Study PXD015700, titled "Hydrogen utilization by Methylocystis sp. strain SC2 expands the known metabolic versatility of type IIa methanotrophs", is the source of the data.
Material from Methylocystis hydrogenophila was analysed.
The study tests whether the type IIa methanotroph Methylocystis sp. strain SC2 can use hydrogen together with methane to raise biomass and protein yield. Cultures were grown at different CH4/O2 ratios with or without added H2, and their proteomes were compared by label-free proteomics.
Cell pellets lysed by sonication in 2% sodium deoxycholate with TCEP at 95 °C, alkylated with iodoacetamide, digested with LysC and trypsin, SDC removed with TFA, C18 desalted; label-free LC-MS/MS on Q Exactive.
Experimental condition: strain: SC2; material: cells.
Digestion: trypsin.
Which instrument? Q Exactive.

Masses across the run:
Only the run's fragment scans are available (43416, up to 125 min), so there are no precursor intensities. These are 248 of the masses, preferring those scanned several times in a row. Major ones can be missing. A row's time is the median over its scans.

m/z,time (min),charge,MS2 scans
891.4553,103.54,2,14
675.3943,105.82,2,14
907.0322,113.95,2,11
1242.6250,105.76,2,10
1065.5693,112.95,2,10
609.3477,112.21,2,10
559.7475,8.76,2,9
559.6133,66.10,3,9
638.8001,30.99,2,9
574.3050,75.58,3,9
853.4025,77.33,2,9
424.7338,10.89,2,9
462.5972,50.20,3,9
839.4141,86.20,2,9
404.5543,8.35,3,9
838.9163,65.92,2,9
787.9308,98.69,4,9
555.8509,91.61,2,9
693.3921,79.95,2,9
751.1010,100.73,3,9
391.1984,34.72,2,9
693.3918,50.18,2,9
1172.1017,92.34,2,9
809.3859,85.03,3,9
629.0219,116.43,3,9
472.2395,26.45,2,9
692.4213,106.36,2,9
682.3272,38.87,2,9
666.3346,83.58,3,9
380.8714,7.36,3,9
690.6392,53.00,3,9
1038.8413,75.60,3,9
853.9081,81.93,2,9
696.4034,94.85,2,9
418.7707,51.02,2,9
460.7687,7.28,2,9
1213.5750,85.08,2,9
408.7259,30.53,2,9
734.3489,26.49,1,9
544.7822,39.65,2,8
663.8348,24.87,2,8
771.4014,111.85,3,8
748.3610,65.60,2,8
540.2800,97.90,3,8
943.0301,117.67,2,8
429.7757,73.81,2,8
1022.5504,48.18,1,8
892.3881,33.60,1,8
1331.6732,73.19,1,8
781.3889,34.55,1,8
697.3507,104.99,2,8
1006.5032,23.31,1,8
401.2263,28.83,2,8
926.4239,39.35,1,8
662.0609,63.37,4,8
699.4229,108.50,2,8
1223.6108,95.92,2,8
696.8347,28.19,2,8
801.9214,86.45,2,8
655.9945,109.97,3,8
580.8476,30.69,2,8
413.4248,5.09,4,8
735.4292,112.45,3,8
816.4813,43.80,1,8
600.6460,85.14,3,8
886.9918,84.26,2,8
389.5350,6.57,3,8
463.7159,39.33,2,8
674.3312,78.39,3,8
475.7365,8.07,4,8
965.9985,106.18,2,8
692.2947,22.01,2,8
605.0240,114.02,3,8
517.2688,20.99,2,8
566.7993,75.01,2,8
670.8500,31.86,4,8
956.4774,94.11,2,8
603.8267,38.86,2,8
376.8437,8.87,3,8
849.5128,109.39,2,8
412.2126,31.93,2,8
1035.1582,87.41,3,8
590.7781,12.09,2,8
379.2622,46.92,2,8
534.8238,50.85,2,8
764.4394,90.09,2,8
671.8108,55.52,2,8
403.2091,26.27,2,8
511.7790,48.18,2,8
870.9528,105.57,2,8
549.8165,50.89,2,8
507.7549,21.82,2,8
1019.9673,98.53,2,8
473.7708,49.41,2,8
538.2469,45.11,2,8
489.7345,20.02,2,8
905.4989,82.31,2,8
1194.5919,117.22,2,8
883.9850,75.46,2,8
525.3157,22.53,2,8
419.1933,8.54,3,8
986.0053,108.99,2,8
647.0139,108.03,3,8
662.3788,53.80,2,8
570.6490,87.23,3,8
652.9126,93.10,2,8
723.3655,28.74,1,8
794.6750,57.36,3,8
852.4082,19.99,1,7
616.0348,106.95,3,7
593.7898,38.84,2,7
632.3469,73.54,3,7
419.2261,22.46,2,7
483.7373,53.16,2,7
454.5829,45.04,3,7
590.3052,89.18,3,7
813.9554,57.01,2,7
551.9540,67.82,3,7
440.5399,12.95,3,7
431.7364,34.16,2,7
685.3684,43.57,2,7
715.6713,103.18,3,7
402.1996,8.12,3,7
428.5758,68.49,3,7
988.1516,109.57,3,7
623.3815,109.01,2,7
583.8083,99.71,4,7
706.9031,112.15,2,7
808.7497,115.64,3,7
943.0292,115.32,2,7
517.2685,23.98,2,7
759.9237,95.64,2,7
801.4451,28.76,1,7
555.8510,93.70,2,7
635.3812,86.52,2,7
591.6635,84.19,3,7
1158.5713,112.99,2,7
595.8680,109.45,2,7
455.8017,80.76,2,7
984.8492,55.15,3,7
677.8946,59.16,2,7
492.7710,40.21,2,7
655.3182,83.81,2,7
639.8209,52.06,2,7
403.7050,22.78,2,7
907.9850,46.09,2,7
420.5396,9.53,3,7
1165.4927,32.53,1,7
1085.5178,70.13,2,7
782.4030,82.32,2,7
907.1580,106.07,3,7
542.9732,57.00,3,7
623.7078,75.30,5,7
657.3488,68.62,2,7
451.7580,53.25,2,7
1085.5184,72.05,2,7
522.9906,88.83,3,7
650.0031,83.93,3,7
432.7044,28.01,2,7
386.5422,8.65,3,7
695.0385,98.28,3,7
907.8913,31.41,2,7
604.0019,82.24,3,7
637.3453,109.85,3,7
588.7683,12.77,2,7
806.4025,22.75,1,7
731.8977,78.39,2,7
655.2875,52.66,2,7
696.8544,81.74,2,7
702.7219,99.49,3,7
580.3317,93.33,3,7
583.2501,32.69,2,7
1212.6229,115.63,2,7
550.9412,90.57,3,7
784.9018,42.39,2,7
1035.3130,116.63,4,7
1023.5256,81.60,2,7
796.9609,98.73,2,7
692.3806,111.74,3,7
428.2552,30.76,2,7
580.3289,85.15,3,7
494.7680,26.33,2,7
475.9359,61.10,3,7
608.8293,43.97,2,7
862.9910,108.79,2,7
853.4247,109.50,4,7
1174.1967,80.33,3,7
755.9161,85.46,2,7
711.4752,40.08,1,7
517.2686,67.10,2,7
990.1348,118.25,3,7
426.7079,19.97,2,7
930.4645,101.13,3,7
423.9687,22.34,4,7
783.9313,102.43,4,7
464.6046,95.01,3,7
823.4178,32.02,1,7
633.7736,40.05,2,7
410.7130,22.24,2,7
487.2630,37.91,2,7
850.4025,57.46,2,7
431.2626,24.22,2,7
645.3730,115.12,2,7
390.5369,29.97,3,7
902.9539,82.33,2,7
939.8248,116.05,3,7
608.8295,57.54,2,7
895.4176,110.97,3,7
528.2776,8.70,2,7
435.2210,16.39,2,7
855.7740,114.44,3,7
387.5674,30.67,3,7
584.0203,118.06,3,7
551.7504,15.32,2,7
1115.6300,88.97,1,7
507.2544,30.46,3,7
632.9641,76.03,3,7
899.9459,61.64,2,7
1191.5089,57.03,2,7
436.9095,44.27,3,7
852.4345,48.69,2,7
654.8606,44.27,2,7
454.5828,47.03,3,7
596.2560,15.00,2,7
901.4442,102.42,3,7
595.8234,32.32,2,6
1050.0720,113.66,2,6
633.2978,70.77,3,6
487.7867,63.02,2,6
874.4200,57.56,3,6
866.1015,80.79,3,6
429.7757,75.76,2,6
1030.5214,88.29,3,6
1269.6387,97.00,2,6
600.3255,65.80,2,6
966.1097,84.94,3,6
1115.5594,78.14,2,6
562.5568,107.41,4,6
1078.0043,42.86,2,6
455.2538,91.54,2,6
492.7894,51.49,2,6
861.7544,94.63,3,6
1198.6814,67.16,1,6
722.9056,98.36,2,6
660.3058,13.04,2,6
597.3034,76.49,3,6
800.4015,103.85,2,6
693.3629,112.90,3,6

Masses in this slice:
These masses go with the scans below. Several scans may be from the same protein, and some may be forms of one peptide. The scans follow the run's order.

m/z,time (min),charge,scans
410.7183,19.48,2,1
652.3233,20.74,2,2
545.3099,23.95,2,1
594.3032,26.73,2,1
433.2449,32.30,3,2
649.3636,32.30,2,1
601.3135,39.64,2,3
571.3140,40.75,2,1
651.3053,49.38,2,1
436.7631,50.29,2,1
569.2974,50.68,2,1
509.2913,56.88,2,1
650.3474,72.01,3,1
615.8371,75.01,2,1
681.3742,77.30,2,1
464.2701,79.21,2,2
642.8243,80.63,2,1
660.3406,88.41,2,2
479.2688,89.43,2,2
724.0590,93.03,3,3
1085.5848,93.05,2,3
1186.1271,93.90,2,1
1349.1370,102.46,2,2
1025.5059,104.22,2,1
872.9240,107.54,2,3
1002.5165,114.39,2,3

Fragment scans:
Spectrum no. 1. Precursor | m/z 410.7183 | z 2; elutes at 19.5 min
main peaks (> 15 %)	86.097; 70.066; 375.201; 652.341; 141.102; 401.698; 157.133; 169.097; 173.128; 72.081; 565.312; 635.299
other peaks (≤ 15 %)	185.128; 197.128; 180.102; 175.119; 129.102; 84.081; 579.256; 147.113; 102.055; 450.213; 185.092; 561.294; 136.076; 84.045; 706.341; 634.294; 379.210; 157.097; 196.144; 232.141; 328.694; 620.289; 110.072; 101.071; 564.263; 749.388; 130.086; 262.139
Peak labels: 175.12: y1 +R | 565.31: y5 | 652.34: y6 +S | 749.39: y7 +P | 375.20: y7^2+ | 169.10: b2 +AP | 141.10: a2 | 129.10: internal GV-CO | 157.10: internal GV | 185.09: internal PS | 70.07: P immonium | 72.08: V immonium | 136.08: Y immonium
Possible peptides:
- APSGVAYR - 70%

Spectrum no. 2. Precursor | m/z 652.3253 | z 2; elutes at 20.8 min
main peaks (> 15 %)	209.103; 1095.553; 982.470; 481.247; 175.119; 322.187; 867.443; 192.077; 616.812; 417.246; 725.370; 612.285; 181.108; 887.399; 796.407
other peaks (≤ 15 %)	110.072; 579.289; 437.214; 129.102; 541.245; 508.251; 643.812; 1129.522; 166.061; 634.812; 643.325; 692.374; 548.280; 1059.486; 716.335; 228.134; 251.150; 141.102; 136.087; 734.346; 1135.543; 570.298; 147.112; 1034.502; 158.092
Peak labels: 175.12: y1 +R | 541.25: y4 +HND | 612.29: y5 +A | 725.37: y6 +I | 796.41: y7 +A | 867.44: y8 +A | 982.47: y9 +D | 1095.55: y10 +L | 548.28: y10^2+ | 616.81: y11^2+ +H | 209.10: b2 +AH | 322.19: b3 +L | 437.21: b4 +D | 508.25: b5 +A | 579.29: b6 +A | 692.37: b7 +I | 158.09: y1-NH3 | 181.11: a2 | 643.33: precursor-H2O^2+ | 643.81: precursor-NH3^2+ | 251.15: internal HL | 110.07: H immonium
Possible peptides:
- AHLDAAIAHNDR - 99%

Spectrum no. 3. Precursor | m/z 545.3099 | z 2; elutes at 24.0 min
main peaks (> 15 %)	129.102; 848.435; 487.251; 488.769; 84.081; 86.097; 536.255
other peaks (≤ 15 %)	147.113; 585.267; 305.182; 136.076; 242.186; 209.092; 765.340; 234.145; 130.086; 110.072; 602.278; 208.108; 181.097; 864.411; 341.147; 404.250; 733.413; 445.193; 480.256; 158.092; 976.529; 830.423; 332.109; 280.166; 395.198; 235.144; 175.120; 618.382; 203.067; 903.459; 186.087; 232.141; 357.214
Peak labels: 147.11: y1 +K | 234.15: y2 +S | 305.18: y3 +A | 404.25: y4 +V | 618.38: y6 +TL | 733.41: y7 +D | 848.44: y8 +D | 976.53: y9 +K | 488.77: y9^2+ | 242.19: b2 +LK | 357.21: b3 +D | 129.10: y1-H2O | 130.09: y1-NH3 | 830.42: y8-H2O | 480.26: y9-NH3^2+ | 332.11: internal DDT | 445.19: internal DDTL | 84.08: K-NH3 immonium | 86.10: L/I immonium
Possible peptides:
- LKDDTLVASK - 99%
Further peaks fit a co-eluting peptide: QPVYDPNEK, 2+, precursor 545.26. Ions: 487.25: y4 | 602.28: y5 | 765.34: y6 | 864.41: y7

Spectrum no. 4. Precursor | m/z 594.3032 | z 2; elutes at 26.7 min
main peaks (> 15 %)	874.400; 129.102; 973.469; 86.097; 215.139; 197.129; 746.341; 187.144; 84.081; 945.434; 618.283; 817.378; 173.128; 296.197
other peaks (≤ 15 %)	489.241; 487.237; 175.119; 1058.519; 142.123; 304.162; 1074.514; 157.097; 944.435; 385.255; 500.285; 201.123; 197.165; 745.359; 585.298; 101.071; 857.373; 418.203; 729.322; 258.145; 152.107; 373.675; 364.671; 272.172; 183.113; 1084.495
Peak labels: 175.12: y1 +R | 304.16: y2 +E | 418.20: y3 +N | 489.24: y4 +A | 618.28: y5 +E | 746.34: y6 +Q | 373.68: y6^2+ | 817.38: y7 +A | 874.40: y8 +G | 973.47: y9 +V | 487.24: y9^2+ | 1074.51: y10 +T | 215.14: b2 +LT | 729.32: y6-NH3 | 364.67: y6-H2O^2+ | 857.37: y8-NH3 | 197.13: b2-H2O | 296.20: b3-H2O | 187.14: a2 | 585.30: precursor-H2O^2+ | 129.10: internal VG-CO | 157.10: internal VG | 173.13: internal TV-CO | 183.11: internal TV-H2O | 201.12: internal TV | 258.15: internal TVG | 86.10: L/I immonium | 101.07: Q immonium
Possible peptides:
- LTVGAQEANER - 99%

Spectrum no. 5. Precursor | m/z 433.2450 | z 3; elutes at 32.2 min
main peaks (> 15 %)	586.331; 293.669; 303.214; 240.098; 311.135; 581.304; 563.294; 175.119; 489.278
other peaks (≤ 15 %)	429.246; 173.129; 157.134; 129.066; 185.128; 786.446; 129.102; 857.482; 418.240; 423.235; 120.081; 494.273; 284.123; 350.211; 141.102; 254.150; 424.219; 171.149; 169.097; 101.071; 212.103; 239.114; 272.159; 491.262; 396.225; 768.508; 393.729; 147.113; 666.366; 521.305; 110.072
Peak labels: 175.12: y1 +R | 303.21: y2 +K | 418.24: y3 +D | 489.28: y4 +A | 586.33: y5 +P | 293.67: y5^2+ | 350.21: y6^2+ +L | 786.45: y7 +S | 393.73: y7^2+ | 857.48: y8 +A | 429.25: y8^2+ | 521.31: y10^2+ +AL | 239.11: b2-H2O | 240.10: b2-NH3 | 311.14: b3-NH3 | 423.24: b4-H2O | 424.22: b4-NH3 | 494.27: b5-H2O | 581.30: b6-H2O | 101.07: a1 | 141.10: internal PA-CO | 157.13: internal AL-CO | 169.10: internal PA | 185.13: internal AL | 254.15: internal LAS-H2O | 272.16: internal LAS | 284.12: internal PAD
Possible peptides:
- QQALASLPADKR - 99%

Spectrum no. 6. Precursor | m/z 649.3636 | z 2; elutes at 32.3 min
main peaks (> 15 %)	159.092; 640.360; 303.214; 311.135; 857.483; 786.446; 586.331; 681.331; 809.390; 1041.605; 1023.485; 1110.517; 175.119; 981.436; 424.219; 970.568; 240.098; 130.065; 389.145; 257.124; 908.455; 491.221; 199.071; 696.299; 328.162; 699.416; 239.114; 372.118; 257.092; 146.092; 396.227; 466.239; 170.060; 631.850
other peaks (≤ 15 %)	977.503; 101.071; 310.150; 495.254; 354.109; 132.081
Same neutral mass as scan 5, in a different charge state and at about the same time. Shared peaks include scan 5's y1, y2, y5, y7 and y8.
Peak labels: 175.12: y1 +R | 303.21: y2 +K | 586.33: y5 +PAD | 699.42: y6 +L | 786.45: y7 +S | 857.48: y8 +A | 970.57: y9 +L | 1041.61: y10 +A | 257.12: b2 +QQ | 328.16: b3 +A | 239.11: b2-H2O | 240.10: b2-NH3 | 310.15: b3-H2O | 311.14: b3-NH3 | 424.22: b4-NH3 | 495.25: b5-NH3 | 977.50: b10-H2O | 101.07: a1 | 640.36: precursor-H2O^2+
Possible peptides:
- QQALASLPADKR - 99%
Further peaks fit a co-eluting peptide: WSDVQSQYQR, 2+, precursor 648.80. Ions: 389.15: b3 | 466.24: y3 | 681.33: y5 | 809.39: y6 | 908.46: y7 | 1023.49: y8 | 1110.52: y9

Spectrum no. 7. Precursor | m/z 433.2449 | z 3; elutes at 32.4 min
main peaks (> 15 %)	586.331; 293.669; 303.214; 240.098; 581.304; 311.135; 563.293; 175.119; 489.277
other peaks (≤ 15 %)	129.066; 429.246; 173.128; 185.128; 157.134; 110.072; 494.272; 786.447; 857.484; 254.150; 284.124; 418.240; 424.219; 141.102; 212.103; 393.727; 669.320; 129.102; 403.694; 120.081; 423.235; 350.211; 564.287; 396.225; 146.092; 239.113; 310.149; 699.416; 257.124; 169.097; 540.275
Same neutral mass as scan 6, at another charge and at about the same time. Recurring here: scan 6's b2, y1, y2, y5, y6, y7 and y8.
Peak labels: 175.12: y1 +R | 303.21: y2 +K | 418.24: y3 +D | 489.28: y4 +A | 586.33: y5 +P | 293.67: y5^2+ | 699.42: y6 +L | 350.21: y6^2+ | 786.45: y7 +S | 393.73: y7^2+ | 857.48: y8 +A | 429.25: y8^2+ | 257.12: b2 +QQ | 239.11: b2-H2O | 240.10: b2-NH3 | 310.15: b3-H2O | 311.14: b3-NH3 | 423.24: b4-H2O | 424.22: b4-NH3 | 494.27: b5-H2O | 581.30: b6-H2O | 141.10: internal PA-CO | 157.13: internal AL-CO | 169.10: internal PA | 185.13: internal AL | 284.12: internal PAD
Possible peptides:
- QQALASLPADKR - 99%

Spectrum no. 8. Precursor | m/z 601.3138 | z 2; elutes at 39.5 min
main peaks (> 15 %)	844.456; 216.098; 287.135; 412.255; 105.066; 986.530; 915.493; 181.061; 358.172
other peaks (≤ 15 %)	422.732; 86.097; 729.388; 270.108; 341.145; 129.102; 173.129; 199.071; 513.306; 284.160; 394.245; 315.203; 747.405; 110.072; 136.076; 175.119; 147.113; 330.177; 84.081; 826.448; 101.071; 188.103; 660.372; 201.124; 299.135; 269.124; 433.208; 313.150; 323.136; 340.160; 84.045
Peak labels: -
Possible peptides: not identified

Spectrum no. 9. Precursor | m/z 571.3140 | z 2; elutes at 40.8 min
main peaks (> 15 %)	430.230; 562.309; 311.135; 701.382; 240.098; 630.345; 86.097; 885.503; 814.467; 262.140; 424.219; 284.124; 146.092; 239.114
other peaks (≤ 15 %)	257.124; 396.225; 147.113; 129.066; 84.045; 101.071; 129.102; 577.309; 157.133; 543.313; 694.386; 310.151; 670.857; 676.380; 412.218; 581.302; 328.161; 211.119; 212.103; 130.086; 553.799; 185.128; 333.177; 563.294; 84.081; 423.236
Relative to scan 6, this peptide measures about 156.10 Da lighter. Recurring here: scan 6's b2 and b3. Shifted by that mass: that scan's y2 to 147.11 (y1 here), y5 to 430.23 (y4 here), y6 to 543.31 (y5 here), y7 to 630.35 (y6 here), y8 to 701.38 (y7 here).
Peak labels: 147.11: y1 +K | 262.14: y2 +D | 333.18: y3 +A | 430.23: y4 +P | 543.31: y5 +L | 630.35: y6 +S | 701.38: y7 +A | 814.47: y8 +L | 885.50: y9 +A | 257.12: b2 +QQ | 328.16: b3 +A | 129.10: y1-H2O | 130.09: y1-NH3 | 412.22: y4-H2O | 239.11: b2-H2O | 240.10: b2-NH3 | 310.15: b3-H2O | 311.14: b3-NH3 | 423.24: b4-H2O | 424.22: b4-NH3 | 581.30: b6-H2O | 694.39: b7-H2O | 101.07: a1 | 562.31: precursor-H2O^2+ | 157.13: internal AL-CO | 185.13: internal AL | 284.12: internal PAD | 84.05: Q-NH3 immonium | 84.08: K-NH3 immonium | 86.10: L/I immonium
Possible peptides:
- QQALASLPADK - 99%

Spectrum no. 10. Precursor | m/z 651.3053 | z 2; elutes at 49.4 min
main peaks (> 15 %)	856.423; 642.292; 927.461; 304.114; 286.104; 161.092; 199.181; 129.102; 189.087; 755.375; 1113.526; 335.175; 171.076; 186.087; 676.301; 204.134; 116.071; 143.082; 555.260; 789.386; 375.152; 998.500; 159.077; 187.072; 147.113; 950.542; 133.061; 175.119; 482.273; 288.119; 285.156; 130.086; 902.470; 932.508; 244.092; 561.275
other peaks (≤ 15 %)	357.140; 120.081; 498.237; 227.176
Peak labels: 147.11: y1 +K | 204.13: y2 +G | 642.29: y6 | 755.38: y7 +L | 856.42: y8 +T | 927.46: y9 +A | 998.50: y10 +A | 1113.53: y11 +D | 189.09: b2 +ST | 304.11: b3 +D | 375.15: b4 +A | 129.10: y1-H2O | 130.09: y1-NH3 | 171.08: b2-H2O | 286.10: b3-H2O | 357.14: b4-H2O | 161.09: a2 | 143.08: internal AA | 159.08: internal DA-CO | 187.07: internal DA | 288.12: internal TDA
Possible peptides:
- STDAATLAGYM[Oxidation]GK - 99%
Further peaks fit a co-eluting peptide: LSAELLDASNNR, 2+, precursor 651.84. Ions: 175.12: y1 | 561.28: y5 | 676.30: y6 | 789.39: y7 | 902.47: y8

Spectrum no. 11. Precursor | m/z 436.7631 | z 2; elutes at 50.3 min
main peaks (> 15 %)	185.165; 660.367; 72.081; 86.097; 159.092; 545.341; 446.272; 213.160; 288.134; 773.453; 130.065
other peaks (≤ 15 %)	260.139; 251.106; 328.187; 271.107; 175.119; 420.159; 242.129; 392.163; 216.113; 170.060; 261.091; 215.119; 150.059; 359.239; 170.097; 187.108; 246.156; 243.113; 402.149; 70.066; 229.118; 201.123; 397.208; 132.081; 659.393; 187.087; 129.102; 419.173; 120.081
Peak labels: 175.12: y1 +R | 246.16: y2 +A | 359.24: y3 +I | 446.27: y4 +S | 545.34: y5 +V | 660.37: y6 +D | 773.45: y7 +L | 213.16: b2 +VL | 328.19: b3 +D | 185.17: a2 | 187.11: internal VS | 201.12: internal SI | 229.12: internal LD | 72.08: V immonium | 86.10: L/I immonium
Possible peptides:
- VLDVSIAR - 99%

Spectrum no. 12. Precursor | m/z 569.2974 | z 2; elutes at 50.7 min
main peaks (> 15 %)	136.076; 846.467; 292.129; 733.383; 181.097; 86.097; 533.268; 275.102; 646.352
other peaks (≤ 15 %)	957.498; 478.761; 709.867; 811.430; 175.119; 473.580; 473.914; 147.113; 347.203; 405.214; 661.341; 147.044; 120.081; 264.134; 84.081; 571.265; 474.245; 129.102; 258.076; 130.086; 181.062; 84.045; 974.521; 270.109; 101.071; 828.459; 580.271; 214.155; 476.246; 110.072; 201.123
Peak labels: 175.12: y1 +R | 347.20: y3 +TA | 476.25: y4 +E | 533.27: y5 +G | 646.35: y6 +L | 733.38: y7 +S | 846.47: y8 +L | 974.52: y9 +Q | 292.13: b2 +YQ | 405.21: b3 +L | 828.46: y8-H2O | 957.50: y9-NH3 | 478.76: y9-H2O^2+ | 275.10: b2-NH3 | 264.13: a2 | 201.12: internal LS | 84.05: E-H2O immonium | 86.10: L/I immonium | 101.07: Q immonium | 136.08: Y immonium
Possible peptides:
- YQLSLGETAR - 99%

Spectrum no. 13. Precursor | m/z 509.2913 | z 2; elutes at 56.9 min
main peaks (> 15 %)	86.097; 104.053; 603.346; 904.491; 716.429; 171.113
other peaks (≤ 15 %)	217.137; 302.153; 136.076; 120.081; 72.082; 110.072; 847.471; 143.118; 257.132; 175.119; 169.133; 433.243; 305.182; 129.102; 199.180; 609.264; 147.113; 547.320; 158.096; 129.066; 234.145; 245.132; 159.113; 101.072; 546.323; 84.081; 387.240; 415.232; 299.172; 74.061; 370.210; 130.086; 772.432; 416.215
Peak labels: 147.11: y1 +K | 234.15: y2 +S | 305.18: y3 +A | 433.24: y4 +Q | 546.32: y5 +I | 603.35: y6 +G | 716.43: y7 +L | 847.47: y8 +M | 904.49: y9 +G | 171.11: b2 +IG | 302.15: b3 +M | 129.10: y1-H2O | 130.09: y1-NH3 | 415.23: y4-H2O | 416.22: y4-NH3 | 143.12: a2 | 217.14: internal ML-CO | 245.13: internal ML | 299.17: internal GIQ | 370.21: internal GIQA | 84.08: K-NH3 immonium | 86.10: L/I immonium | 101.07: Q immonium | 104.05: M immonium
Possible peptides:
- IGMLGIQASK - 99%

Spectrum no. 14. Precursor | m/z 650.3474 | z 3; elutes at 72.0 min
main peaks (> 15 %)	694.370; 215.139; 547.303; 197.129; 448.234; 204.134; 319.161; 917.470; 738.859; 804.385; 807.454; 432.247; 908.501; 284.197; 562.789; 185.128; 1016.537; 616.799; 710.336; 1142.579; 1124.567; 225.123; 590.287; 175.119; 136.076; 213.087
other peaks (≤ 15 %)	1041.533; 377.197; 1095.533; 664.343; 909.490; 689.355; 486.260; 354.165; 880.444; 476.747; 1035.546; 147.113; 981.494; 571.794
Peak labels: 175.12: y1 +R | 377.20: y3 +AM | 448.23: y4 +A | 547.30: y5 +V | 694.37: y6 +F | 807.45: y7 +L | 908.50: y8 +T | 1041.53: b10 | 1142.58: b11 +T | 571.79: b11^2+ | 476.75: b9-H2O^2+ | 1124.57: b11-H2O | 562.79: b11-H2O^2+
Possible peptides:
- LSERPQTGTATLFVAAMR - 90%
Further peaks fit a co-eluting peptide: EIETPFHNTGLYDLDGK, 3+, precursor 650.31. Ions: 147.11: y1 | 204.13: y2 | 319.16: y3 | 432.25: y4 | 710.34: y6 | 880.44: y8 | 981.49: y9 | 1095.53: y10

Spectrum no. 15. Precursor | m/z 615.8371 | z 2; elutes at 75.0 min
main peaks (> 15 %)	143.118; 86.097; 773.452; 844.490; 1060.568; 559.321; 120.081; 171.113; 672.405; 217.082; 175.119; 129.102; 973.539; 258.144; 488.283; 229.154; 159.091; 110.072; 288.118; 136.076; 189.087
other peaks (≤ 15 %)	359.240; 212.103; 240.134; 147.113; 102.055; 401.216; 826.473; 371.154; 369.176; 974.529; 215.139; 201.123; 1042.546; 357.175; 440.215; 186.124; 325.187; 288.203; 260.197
Peak labels: 175.12: y1 +R | 288.20: y2 +L | 359.24: y3 +A | 488.28: y4 +E | 559.32: y5 +A | 672.41: y6 +I | 773.45: y7 +T | 844.49: y8 +A | 973.54: y9 +E | 1060.57: y10 +S | 171.11: b2 +GI | 258.14: b3 +S | 826.47: y8-H2O | 1042.55: y10-H2O | 240.13: b3-H2O | 369.18: b4-H2O | 440.22: b5-H2O | 143.12: a2 | 189.09: internal SE-CO | 201.12: internal IS | 215.14: internal TI | 217.08: internal SE | 288.12: internal SEA | 86.10: L/I immonium | 102.06: E immonium
Possible peptides:
- GISEATIAEALR - 99%

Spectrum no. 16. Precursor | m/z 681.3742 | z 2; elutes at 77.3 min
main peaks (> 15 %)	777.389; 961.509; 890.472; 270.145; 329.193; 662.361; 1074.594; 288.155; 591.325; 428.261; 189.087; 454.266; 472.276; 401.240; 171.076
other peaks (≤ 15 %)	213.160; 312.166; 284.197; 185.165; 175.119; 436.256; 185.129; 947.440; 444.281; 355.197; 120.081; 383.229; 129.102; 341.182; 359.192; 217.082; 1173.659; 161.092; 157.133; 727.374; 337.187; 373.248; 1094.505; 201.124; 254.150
Peak labels: 175.12: y1 +R | 329.19: y3 +PG | 428.26: y4 +V | 591.33: y5 +Y | 662.36: y6 +A | 777.39: y7 +D | 890.47: y8 +I | 961.51: y9 +A | 1074.59: y10 +L | 1173.66: y11 +V | 189.09: b2 +ST | 288.16: b3 +V | 401.24: b4 +L | 472.28: b5 +A | 312.17: y3-NH3 | 171.08: b2-H2O | 270.15: b3-H2O | 383.23: b4-H2O | 454.27: b5-H2O | 161.09: a2 | 444.28: a5 | 157.13: internal LA-CO | 185.13: internal LA | 185.17: internal VL-CO | 201.12: internal TV | 213.16: internal VL | 254.15: internal VPG | 284.20: internal VLA
Possible peptides:
- STVLAIDAYVPGR - 99%

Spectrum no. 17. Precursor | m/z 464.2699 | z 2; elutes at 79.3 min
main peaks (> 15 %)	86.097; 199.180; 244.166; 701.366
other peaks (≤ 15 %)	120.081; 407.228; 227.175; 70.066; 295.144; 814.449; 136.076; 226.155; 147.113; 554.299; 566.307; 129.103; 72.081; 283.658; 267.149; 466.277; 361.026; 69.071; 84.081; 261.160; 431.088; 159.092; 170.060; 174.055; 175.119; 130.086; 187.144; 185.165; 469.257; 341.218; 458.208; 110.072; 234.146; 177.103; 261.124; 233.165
Peak labels: 147.11: y1 +K | 244.17: y2 +P | 407.23: y3 +Y | 554.30: y4 +F | 701.37: y5 +F | 814.45: y6 +I | 227.18: b2 +II | 129.10: y1-H2O | 130.09: y1-NH3 | 226.16: y2-H2O | 199.18: a2 | 233.17: internal IF-CO | 261.12: internal YP | 261.16: internal IF | 267.15: internal FF-CO | 295.14: internal FF | 458.21: internal FFY | 70.07: P immonium | 84.08: K-NH3 immonium | 86.10: L/I immonium | 120.08: F immonium | 136.08: Y immonium
Possible peptides:
- IIFFYPK - 99%

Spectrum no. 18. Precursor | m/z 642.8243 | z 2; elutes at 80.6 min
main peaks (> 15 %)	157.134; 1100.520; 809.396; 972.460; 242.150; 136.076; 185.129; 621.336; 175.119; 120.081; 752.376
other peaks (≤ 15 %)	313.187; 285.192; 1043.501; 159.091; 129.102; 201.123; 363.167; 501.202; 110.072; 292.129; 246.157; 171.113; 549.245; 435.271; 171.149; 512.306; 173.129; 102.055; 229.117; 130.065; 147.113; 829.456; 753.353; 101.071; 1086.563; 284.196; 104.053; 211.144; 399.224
Peak labels: 175.12: y1 +R | 435.27: y3 +FL | 621.34: y5 +GE | 752.38: y6 +M | 809.40: y7 +G | 972.46: y8 +Y | 1043.50: y9 +A | 1100.52: y10 +G | 185.13: b2 +AI | 242.15: b3 +G | 313.19: b4 +A | 157.13: a2 | 285.19: a4 | 171.11: internal IG | 292.13: internal GAY | 102.06: E immonium | 104.05: M immonium | 120.08: F immonium | 136.08: Y immonium
Possible peptides:
- AIGAYGMGEFLR - 99%

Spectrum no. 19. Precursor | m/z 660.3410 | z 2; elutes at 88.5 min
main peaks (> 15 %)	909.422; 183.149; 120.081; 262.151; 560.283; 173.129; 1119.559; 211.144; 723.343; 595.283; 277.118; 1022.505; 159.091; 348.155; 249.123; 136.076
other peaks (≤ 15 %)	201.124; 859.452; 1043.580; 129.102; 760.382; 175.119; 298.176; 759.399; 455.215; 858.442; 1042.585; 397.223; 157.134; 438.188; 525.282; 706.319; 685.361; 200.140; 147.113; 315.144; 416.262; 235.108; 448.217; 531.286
Peak labels: 175.12: y1 +R | 262.15: y2 +S | 448.22: y4 +AD | 595.28: y5 +F | 723.34: y6 +Q | 909.42: y7 +W | 455.22: y7^2+ | 1022.51: y8 +I | 1119.56: y9 +P | 560.28: y9^2+ | 201.12: b2 +SL | 298.18: b3 +P | 706.32: y6-NH3 | 173.13: a2 | 183.15: internal LP-CO | 211.14: internal LP | 315.14: internal WQ | 397.22: internal PIW | 525.28: internal PIWQ | 120.08: F immonium | 159.09: W immonium
Possible peptides:
- SLPIWQFADSR - 99%

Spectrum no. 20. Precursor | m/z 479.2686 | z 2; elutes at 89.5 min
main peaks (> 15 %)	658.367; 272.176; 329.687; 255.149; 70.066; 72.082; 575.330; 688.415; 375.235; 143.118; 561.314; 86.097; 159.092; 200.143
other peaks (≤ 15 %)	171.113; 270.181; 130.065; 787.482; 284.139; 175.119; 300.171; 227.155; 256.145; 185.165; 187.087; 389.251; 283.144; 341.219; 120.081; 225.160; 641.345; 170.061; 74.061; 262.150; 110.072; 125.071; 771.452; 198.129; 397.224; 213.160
Peak labels: 175.12: y1 +R | 262.15: y2 +S | 375.24: y3 +L | 561.31: y4 +W | 658.37: y5 +P | 329.69: y5^2+ | 771.45: y6 +L | 300.17: b2 +WL | 397.22: b3 +P | 641.35: y5-NH3 | 272.18: a2 | 256.15: internal PW-CO | 284.14: internal PW | 70.07: P immonium | 86.10: L/I immonium | 159.09: W immonium
Possible peptides:
- WLPWLSR - 99%

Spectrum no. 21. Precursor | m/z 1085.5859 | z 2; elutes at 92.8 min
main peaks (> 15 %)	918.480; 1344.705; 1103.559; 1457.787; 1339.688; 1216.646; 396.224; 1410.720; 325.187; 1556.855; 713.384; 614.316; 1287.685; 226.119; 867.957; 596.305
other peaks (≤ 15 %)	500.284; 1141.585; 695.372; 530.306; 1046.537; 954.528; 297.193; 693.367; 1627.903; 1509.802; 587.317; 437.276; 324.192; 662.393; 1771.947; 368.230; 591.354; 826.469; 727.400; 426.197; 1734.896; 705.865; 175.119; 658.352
Peak labels: 175.12: y1 +R | 530.31: y5 | 918.48: y9 | 1046.54: y10 +Q | 1103.56: y11 +G | 1216.65: y12 +L | 1287.69: y13 +A | 1344.71: y14 +G | 1457.79: y15 +L | 1556.86: y16 +V | 1627.90: y17 +A | 1771.95: y19 +GS | 614.32: b7 | 713.38: b8 +V | 826.47: b9 +L | 954.53: b11 +GA | 596.31: b7-H2O | 695.37: b8-H2O
Possible peptides:
- VGLEGSAVLGALGQP[Oxidation]GAFGANLR - 50%

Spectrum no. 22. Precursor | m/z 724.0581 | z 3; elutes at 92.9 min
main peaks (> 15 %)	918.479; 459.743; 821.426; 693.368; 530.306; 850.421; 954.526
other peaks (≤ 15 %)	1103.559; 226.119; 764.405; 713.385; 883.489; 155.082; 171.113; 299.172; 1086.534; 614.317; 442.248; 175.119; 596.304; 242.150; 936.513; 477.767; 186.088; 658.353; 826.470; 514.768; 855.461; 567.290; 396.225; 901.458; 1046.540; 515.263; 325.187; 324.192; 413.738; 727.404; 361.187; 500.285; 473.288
Peak labels: -
Possible peptides: unidentified

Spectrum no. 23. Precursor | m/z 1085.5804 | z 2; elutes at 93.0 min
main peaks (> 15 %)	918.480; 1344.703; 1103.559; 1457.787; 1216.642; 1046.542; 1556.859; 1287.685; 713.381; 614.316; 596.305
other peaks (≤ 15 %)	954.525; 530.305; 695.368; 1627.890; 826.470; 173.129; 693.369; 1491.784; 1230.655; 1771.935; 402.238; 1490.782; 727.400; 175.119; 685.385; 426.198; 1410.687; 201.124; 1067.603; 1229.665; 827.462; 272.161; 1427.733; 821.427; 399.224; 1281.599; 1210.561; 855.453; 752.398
Peak labels: -
Possible peptides: unassigned

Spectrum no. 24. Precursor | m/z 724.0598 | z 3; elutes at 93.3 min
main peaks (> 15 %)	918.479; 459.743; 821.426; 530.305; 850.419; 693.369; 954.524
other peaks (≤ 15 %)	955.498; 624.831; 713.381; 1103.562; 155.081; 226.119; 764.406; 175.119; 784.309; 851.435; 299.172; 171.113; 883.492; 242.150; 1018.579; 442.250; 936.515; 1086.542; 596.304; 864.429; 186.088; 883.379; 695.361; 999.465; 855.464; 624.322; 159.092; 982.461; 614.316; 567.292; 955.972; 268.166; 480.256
Peak labels: -
Possible peptides: no reliable match

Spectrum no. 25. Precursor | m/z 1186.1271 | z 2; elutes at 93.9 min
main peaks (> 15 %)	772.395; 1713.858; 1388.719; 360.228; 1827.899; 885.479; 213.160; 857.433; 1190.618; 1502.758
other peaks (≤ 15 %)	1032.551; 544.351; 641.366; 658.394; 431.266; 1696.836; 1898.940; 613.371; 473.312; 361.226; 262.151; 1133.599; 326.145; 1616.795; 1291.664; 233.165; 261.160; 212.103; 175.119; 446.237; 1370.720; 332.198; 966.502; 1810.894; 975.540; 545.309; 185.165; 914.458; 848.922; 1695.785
Peak labels: 175.12: y1 +R | 262.15: y2 +S | 772.40: y7 | 885.48: y8 +L | 1032.55: y9 +F | 1133.60: y10 +T | 1190.62: y11 +G | 1291.66: y12 +T | 1388.72: y13 +P | 1502.76: y14 +N | 1616.80: y15 +N | 1713.86: y16 +P | 857.43: y16^2+ | 1827.90: y17 +N | 914.46: y17^2+ | 1898.94: y18 +A | 213.16: b2 +IV | 360.23: b3 +F | 473.31: b4 +L | 544.35: b5 +A | 658.39: b6 +N | 1370.72: y13-H2O | 1696.84: y16-NH3 | 848.92: y16-NH3^2+ | 641.37: b6-NH3 | 966.50: b9-NH3 | 185.17: a2 | 212.10: internal NP | 233.17: internal FL-CO | 261.16: internal FL | 326.15: internal NPN | 332.20: internal FLA | 431.27: internal VFLA | 446.24: internal FLAN
Possible peptides:
- IVFLANPNNPTGTFLPANEVSR - 99%

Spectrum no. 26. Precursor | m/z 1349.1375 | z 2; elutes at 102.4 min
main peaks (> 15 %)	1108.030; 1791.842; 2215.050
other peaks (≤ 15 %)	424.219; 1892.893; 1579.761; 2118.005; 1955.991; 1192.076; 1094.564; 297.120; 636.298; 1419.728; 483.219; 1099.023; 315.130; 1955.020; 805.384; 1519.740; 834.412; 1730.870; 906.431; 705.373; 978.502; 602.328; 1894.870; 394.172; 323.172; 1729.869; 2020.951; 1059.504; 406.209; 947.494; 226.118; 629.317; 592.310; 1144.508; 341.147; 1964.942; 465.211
Peak labels: -
Possible peptides: unidentified

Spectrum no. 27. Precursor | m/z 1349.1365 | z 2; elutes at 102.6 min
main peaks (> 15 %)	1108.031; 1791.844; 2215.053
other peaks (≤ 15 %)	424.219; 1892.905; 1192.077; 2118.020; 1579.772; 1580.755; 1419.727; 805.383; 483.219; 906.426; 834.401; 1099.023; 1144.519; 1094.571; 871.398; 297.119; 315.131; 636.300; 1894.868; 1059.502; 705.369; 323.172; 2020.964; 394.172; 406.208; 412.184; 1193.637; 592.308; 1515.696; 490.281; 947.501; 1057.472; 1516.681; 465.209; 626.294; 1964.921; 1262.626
Peak labels: 490.28: y4 | 705.37: y7 +SGA | 947.50: y9 +VE[Methyl] | 1094.57: y10 +F | 1193.64: y11 +V | 1419.73: y13 +PE | 1579.77: y14 +C[Carbamidomethyl] | 1791.84: y16 +PD | 1892.91: y17 +T | 2020.96: y19 +GA | 2118.02: y20 +P | 1059.50: y20^2+ | 2215.05: y21 +P | 1108.03: y21^2+ | 1192.08: y23^2+ +PA | 315.13: b3 +EGQ | 412.18: b4 +P | 483.22: b5 +A | 805.38: b9 | 906.43: b10 +T | 1099.02: y21-H2O^2+ | 297.12: b3-H2O | 394.17: b4-H2O | 465.21: b5-H2O | 323.17: internal APPG | 424.22: internal PPGAT
Possible peptides:
- EGQPAPPGATPDC[Carbamidomethyl]PEVFVE[Methyl]SGAAMLR - 70%

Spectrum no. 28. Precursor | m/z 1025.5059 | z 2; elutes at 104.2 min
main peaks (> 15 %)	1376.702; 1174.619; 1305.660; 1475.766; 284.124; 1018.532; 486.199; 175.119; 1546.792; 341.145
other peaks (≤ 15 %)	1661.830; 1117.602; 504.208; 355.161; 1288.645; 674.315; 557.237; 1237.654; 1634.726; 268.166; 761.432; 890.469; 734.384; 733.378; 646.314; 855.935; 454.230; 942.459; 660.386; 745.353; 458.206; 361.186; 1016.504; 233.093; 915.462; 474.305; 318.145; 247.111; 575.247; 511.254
Peak labels: 175.12: y1 +R | 474.31: y4 +TVV | 660.39: y5 +W | 761.43: y6 +T | 890.47: y7 +E | 1018.53: y8 +Q | 1117.60: y9 +V | 1174.62: y10 +G | 1305.66: y11 +M | 1376.70: y12 +A | 1475.77: y13 +V | 1546.79: y14 +A | 1661.83: y15 +D | 915.46: y17^2+ +PA | 318.15: b3 +YGP | 504.21: b5 +AD | 575.25: b6 +A | 674.32: b7 +V | 745.35: b8 +A | 1288.65: y11-NH3 | 486.20: b5-H2O | 557.24: b6-H2O | 1016.50: precursor-H2O^2+ | 284.12: internal PAD | 341.15: internal GPAD | 355.16: internal PADA | 454.23: internal PADAV
Possible peptides:
- YGPADAVAMGVQETWTVVR - 99%

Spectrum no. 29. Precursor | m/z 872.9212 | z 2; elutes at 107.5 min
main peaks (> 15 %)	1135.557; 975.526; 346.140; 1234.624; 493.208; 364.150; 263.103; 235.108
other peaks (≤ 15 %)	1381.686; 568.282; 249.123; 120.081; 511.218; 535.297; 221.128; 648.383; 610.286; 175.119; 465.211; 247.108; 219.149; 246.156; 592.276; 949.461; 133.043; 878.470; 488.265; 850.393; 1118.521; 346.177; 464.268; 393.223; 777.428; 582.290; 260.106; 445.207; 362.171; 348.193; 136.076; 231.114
Peak labels: 175.12: y1 +R | 246.16: y2 +A | 393.22: y3 +F | 535.30: y5 +AA | 648.38: y6 +I | 777.43: y7 +E | 878.47: y8 +T | 975.53: y9 +P | 488.27: y9^2+ | 1135.56: y10 +C[Carbamidomethyl] | 568.28: y10^2+ | 1234.62: y11 +V | 1381.69: y12 +F | 263.10: b2 +DF | 364.15: b3 +T | 511.22: b4 +F | 610.29: b5 +V | 1118.52: y10-NH3 | 346.14: b3-H2O | 493.21: b4-H2O | 592.28: b5-H2O | 235.11: a2 | 582.29: a5 | 221.13: internal FT-CO | 231.11: internal FT-H2O | 249.12: internal FT | 260.11: internal VC[Carbamidomethyl] | 348.19: internal TFV | 120.08: F immonium | 133.04: C(cam) immonium
Possible peptides:
- DFTFVC[Carbamidomethyl]PTEIAAFAR - 99%

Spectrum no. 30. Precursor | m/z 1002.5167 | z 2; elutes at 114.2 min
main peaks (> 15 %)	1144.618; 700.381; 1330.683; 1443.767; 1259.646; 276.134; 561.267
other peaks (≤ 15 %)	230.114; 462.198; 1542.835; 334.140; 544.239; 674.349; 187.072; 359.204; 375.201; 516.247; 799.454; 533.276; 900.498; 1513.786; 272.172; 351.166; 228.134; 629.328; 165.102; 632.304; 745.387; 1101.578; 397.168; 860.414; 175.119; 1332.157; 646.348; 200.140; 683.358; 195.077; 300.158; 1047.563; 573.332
Peak labels: -
Possible peptides: unidentified

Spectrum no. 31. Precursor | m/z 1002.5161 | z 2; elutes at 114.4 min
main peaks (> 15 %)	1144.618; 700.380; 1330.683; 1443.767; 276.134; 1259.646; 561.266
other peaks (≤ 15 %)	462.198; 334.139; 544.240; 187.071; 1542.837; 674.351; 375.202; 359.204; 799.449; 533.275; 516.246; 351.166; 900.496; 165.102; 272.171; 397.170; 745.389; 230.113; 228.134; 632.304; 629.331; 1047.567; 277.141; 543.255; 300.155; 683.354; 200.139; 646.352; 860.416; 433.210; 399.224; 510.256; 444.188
Peak labels: -
Possible peptides: not identified

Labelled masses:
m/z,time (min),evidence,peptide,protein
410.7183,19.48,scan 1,APSGVAYR (uncertain),"Alkyl hydroperoxide reductase C (A0A3G8M164), if the peptide is right"
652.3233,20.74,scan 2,AHLDAAIAHNDR,hisC
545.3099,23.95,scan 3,LKDDTLVASK,Uncharacterized protein (A0A3G8M1D3)
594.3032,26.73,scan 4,LTVGAQEANER,hisC
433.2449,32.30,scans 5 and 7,QQALASLPADKR,LapA family protein (A0A3G8M6G4)
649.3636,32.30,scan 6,QQALASLPADKR,LapA family protein (A0A3G8M6G4)
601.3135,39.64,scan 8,not assigned,-
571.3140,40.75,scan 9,QQALASLPADK,LapA family protein (A0A3G8M6G4)
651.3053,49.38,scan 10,STDAATLAGYM[Oxidation]GK,DUF2252 domain-containing protein (A0ABX6EF01)
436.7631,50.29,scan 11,VLDVSIAR,tolQ
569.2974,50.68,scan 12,YQLSLGETAR,Uncharacterized protein (A0A3G8M1D3)
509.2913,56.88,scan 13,IGMLGIQASK,RIP metalloprotease (A0A3G8M1J0)
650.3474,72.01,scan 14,LSERPQTGTATLFVAAMR,tolQ
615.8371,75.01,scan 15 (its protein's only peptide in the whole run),GISEATIAEALR,cobG (rests on one peptide)
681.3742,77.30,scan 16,STVLAIDAYVPGR,hisC
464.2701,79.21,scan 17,IIFFYPK,Alkyl hydroperoxide reductase C (A0A3G8M164)
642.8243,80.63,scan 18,AIGAYGMGEFLR,hisC
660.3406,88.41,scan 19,SLPIWQFADSR,Alkyl hydroperoxide reductase C (A0A3G8M164)
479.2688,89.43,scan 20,WLPWLSR,hisC
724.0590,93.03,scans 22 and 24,not assigned,-
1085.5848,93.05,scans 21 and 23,VGLEGSAVLGALGQP[Oxidation]GAFGANLR (only a guess),"Uncharacterized protein (A0A3G8M1D3), if the peptide is right"
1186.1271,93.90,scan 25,IVFLANPNNPTGTFLPANEVSR,hisC
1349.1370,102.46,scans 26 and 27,EGQPAPPGATPDC[Carbamidomethyl]PEVFVE[Methyl]SGAAMLR (uncertain),"Uncharacterized protein (A0A3G8M1D3), if the peptide is right"
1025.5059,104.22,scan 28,YGPADAVAMGVQETWTVVR,RIP metalloprotease (A0A3G8M1J0)
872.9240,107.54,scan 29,DFTFVC[Carbamidomethyl]PTEIAAFAR,Alkyl hydroperoxide reductase C (A0A3G8M164)
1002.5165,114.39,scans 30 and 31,not assigned,-

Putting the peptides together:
- Scans 2, 4, 16, 18, 20 and 25: 6 peptides of Histidinol-phosphate aminotransferase (hisC, A0ABX6EKD6, Methylocystis rosea). These scans cover residues 8-20, 152-173, 267-285 and 330-352 of its 376 residues.
- Scans 3 and 12: 2 peptides of Uncharacterized protein (EHO51_02905, A0A3G8M1D3, Methylocystis rosea). These scans cover residues 98-107 and 148-157 of its 215 residues. Scans 21 and 27 may belong here too.
- Scans 5, 6, 7 and 9: 2 peptides of LapA family protein (EHO51_12505, A0A3G8M6G4, Methylocystis rosea). These scans cover residues 98-109 of its 113 residues.
- Scans 11 and 14: 2 peptides of Tol-Pal system protein TolQ (tolQ, A0ABX6EGM0, Methylocystis rosea). These scans cover residues 83-100 and 124-131 of its 247 residues.
- Scans 13 and 28: 2 peptides of RIP metalloprotease (EHO51_03370, A0A3G8M1J0, Methylocystis rosea). These scans cover residues 223-232 and 242-260 of its 384 residues.
- Scans 17, 19 and 29: 3 peptides of Alkyl hydroperoxide reductase C (EHO51_02230, A0A3G8M164, Methylocystis rosea). These scans cover residues 45-66 and 101-111 of its 185 residues. Scan 1 may belong here too.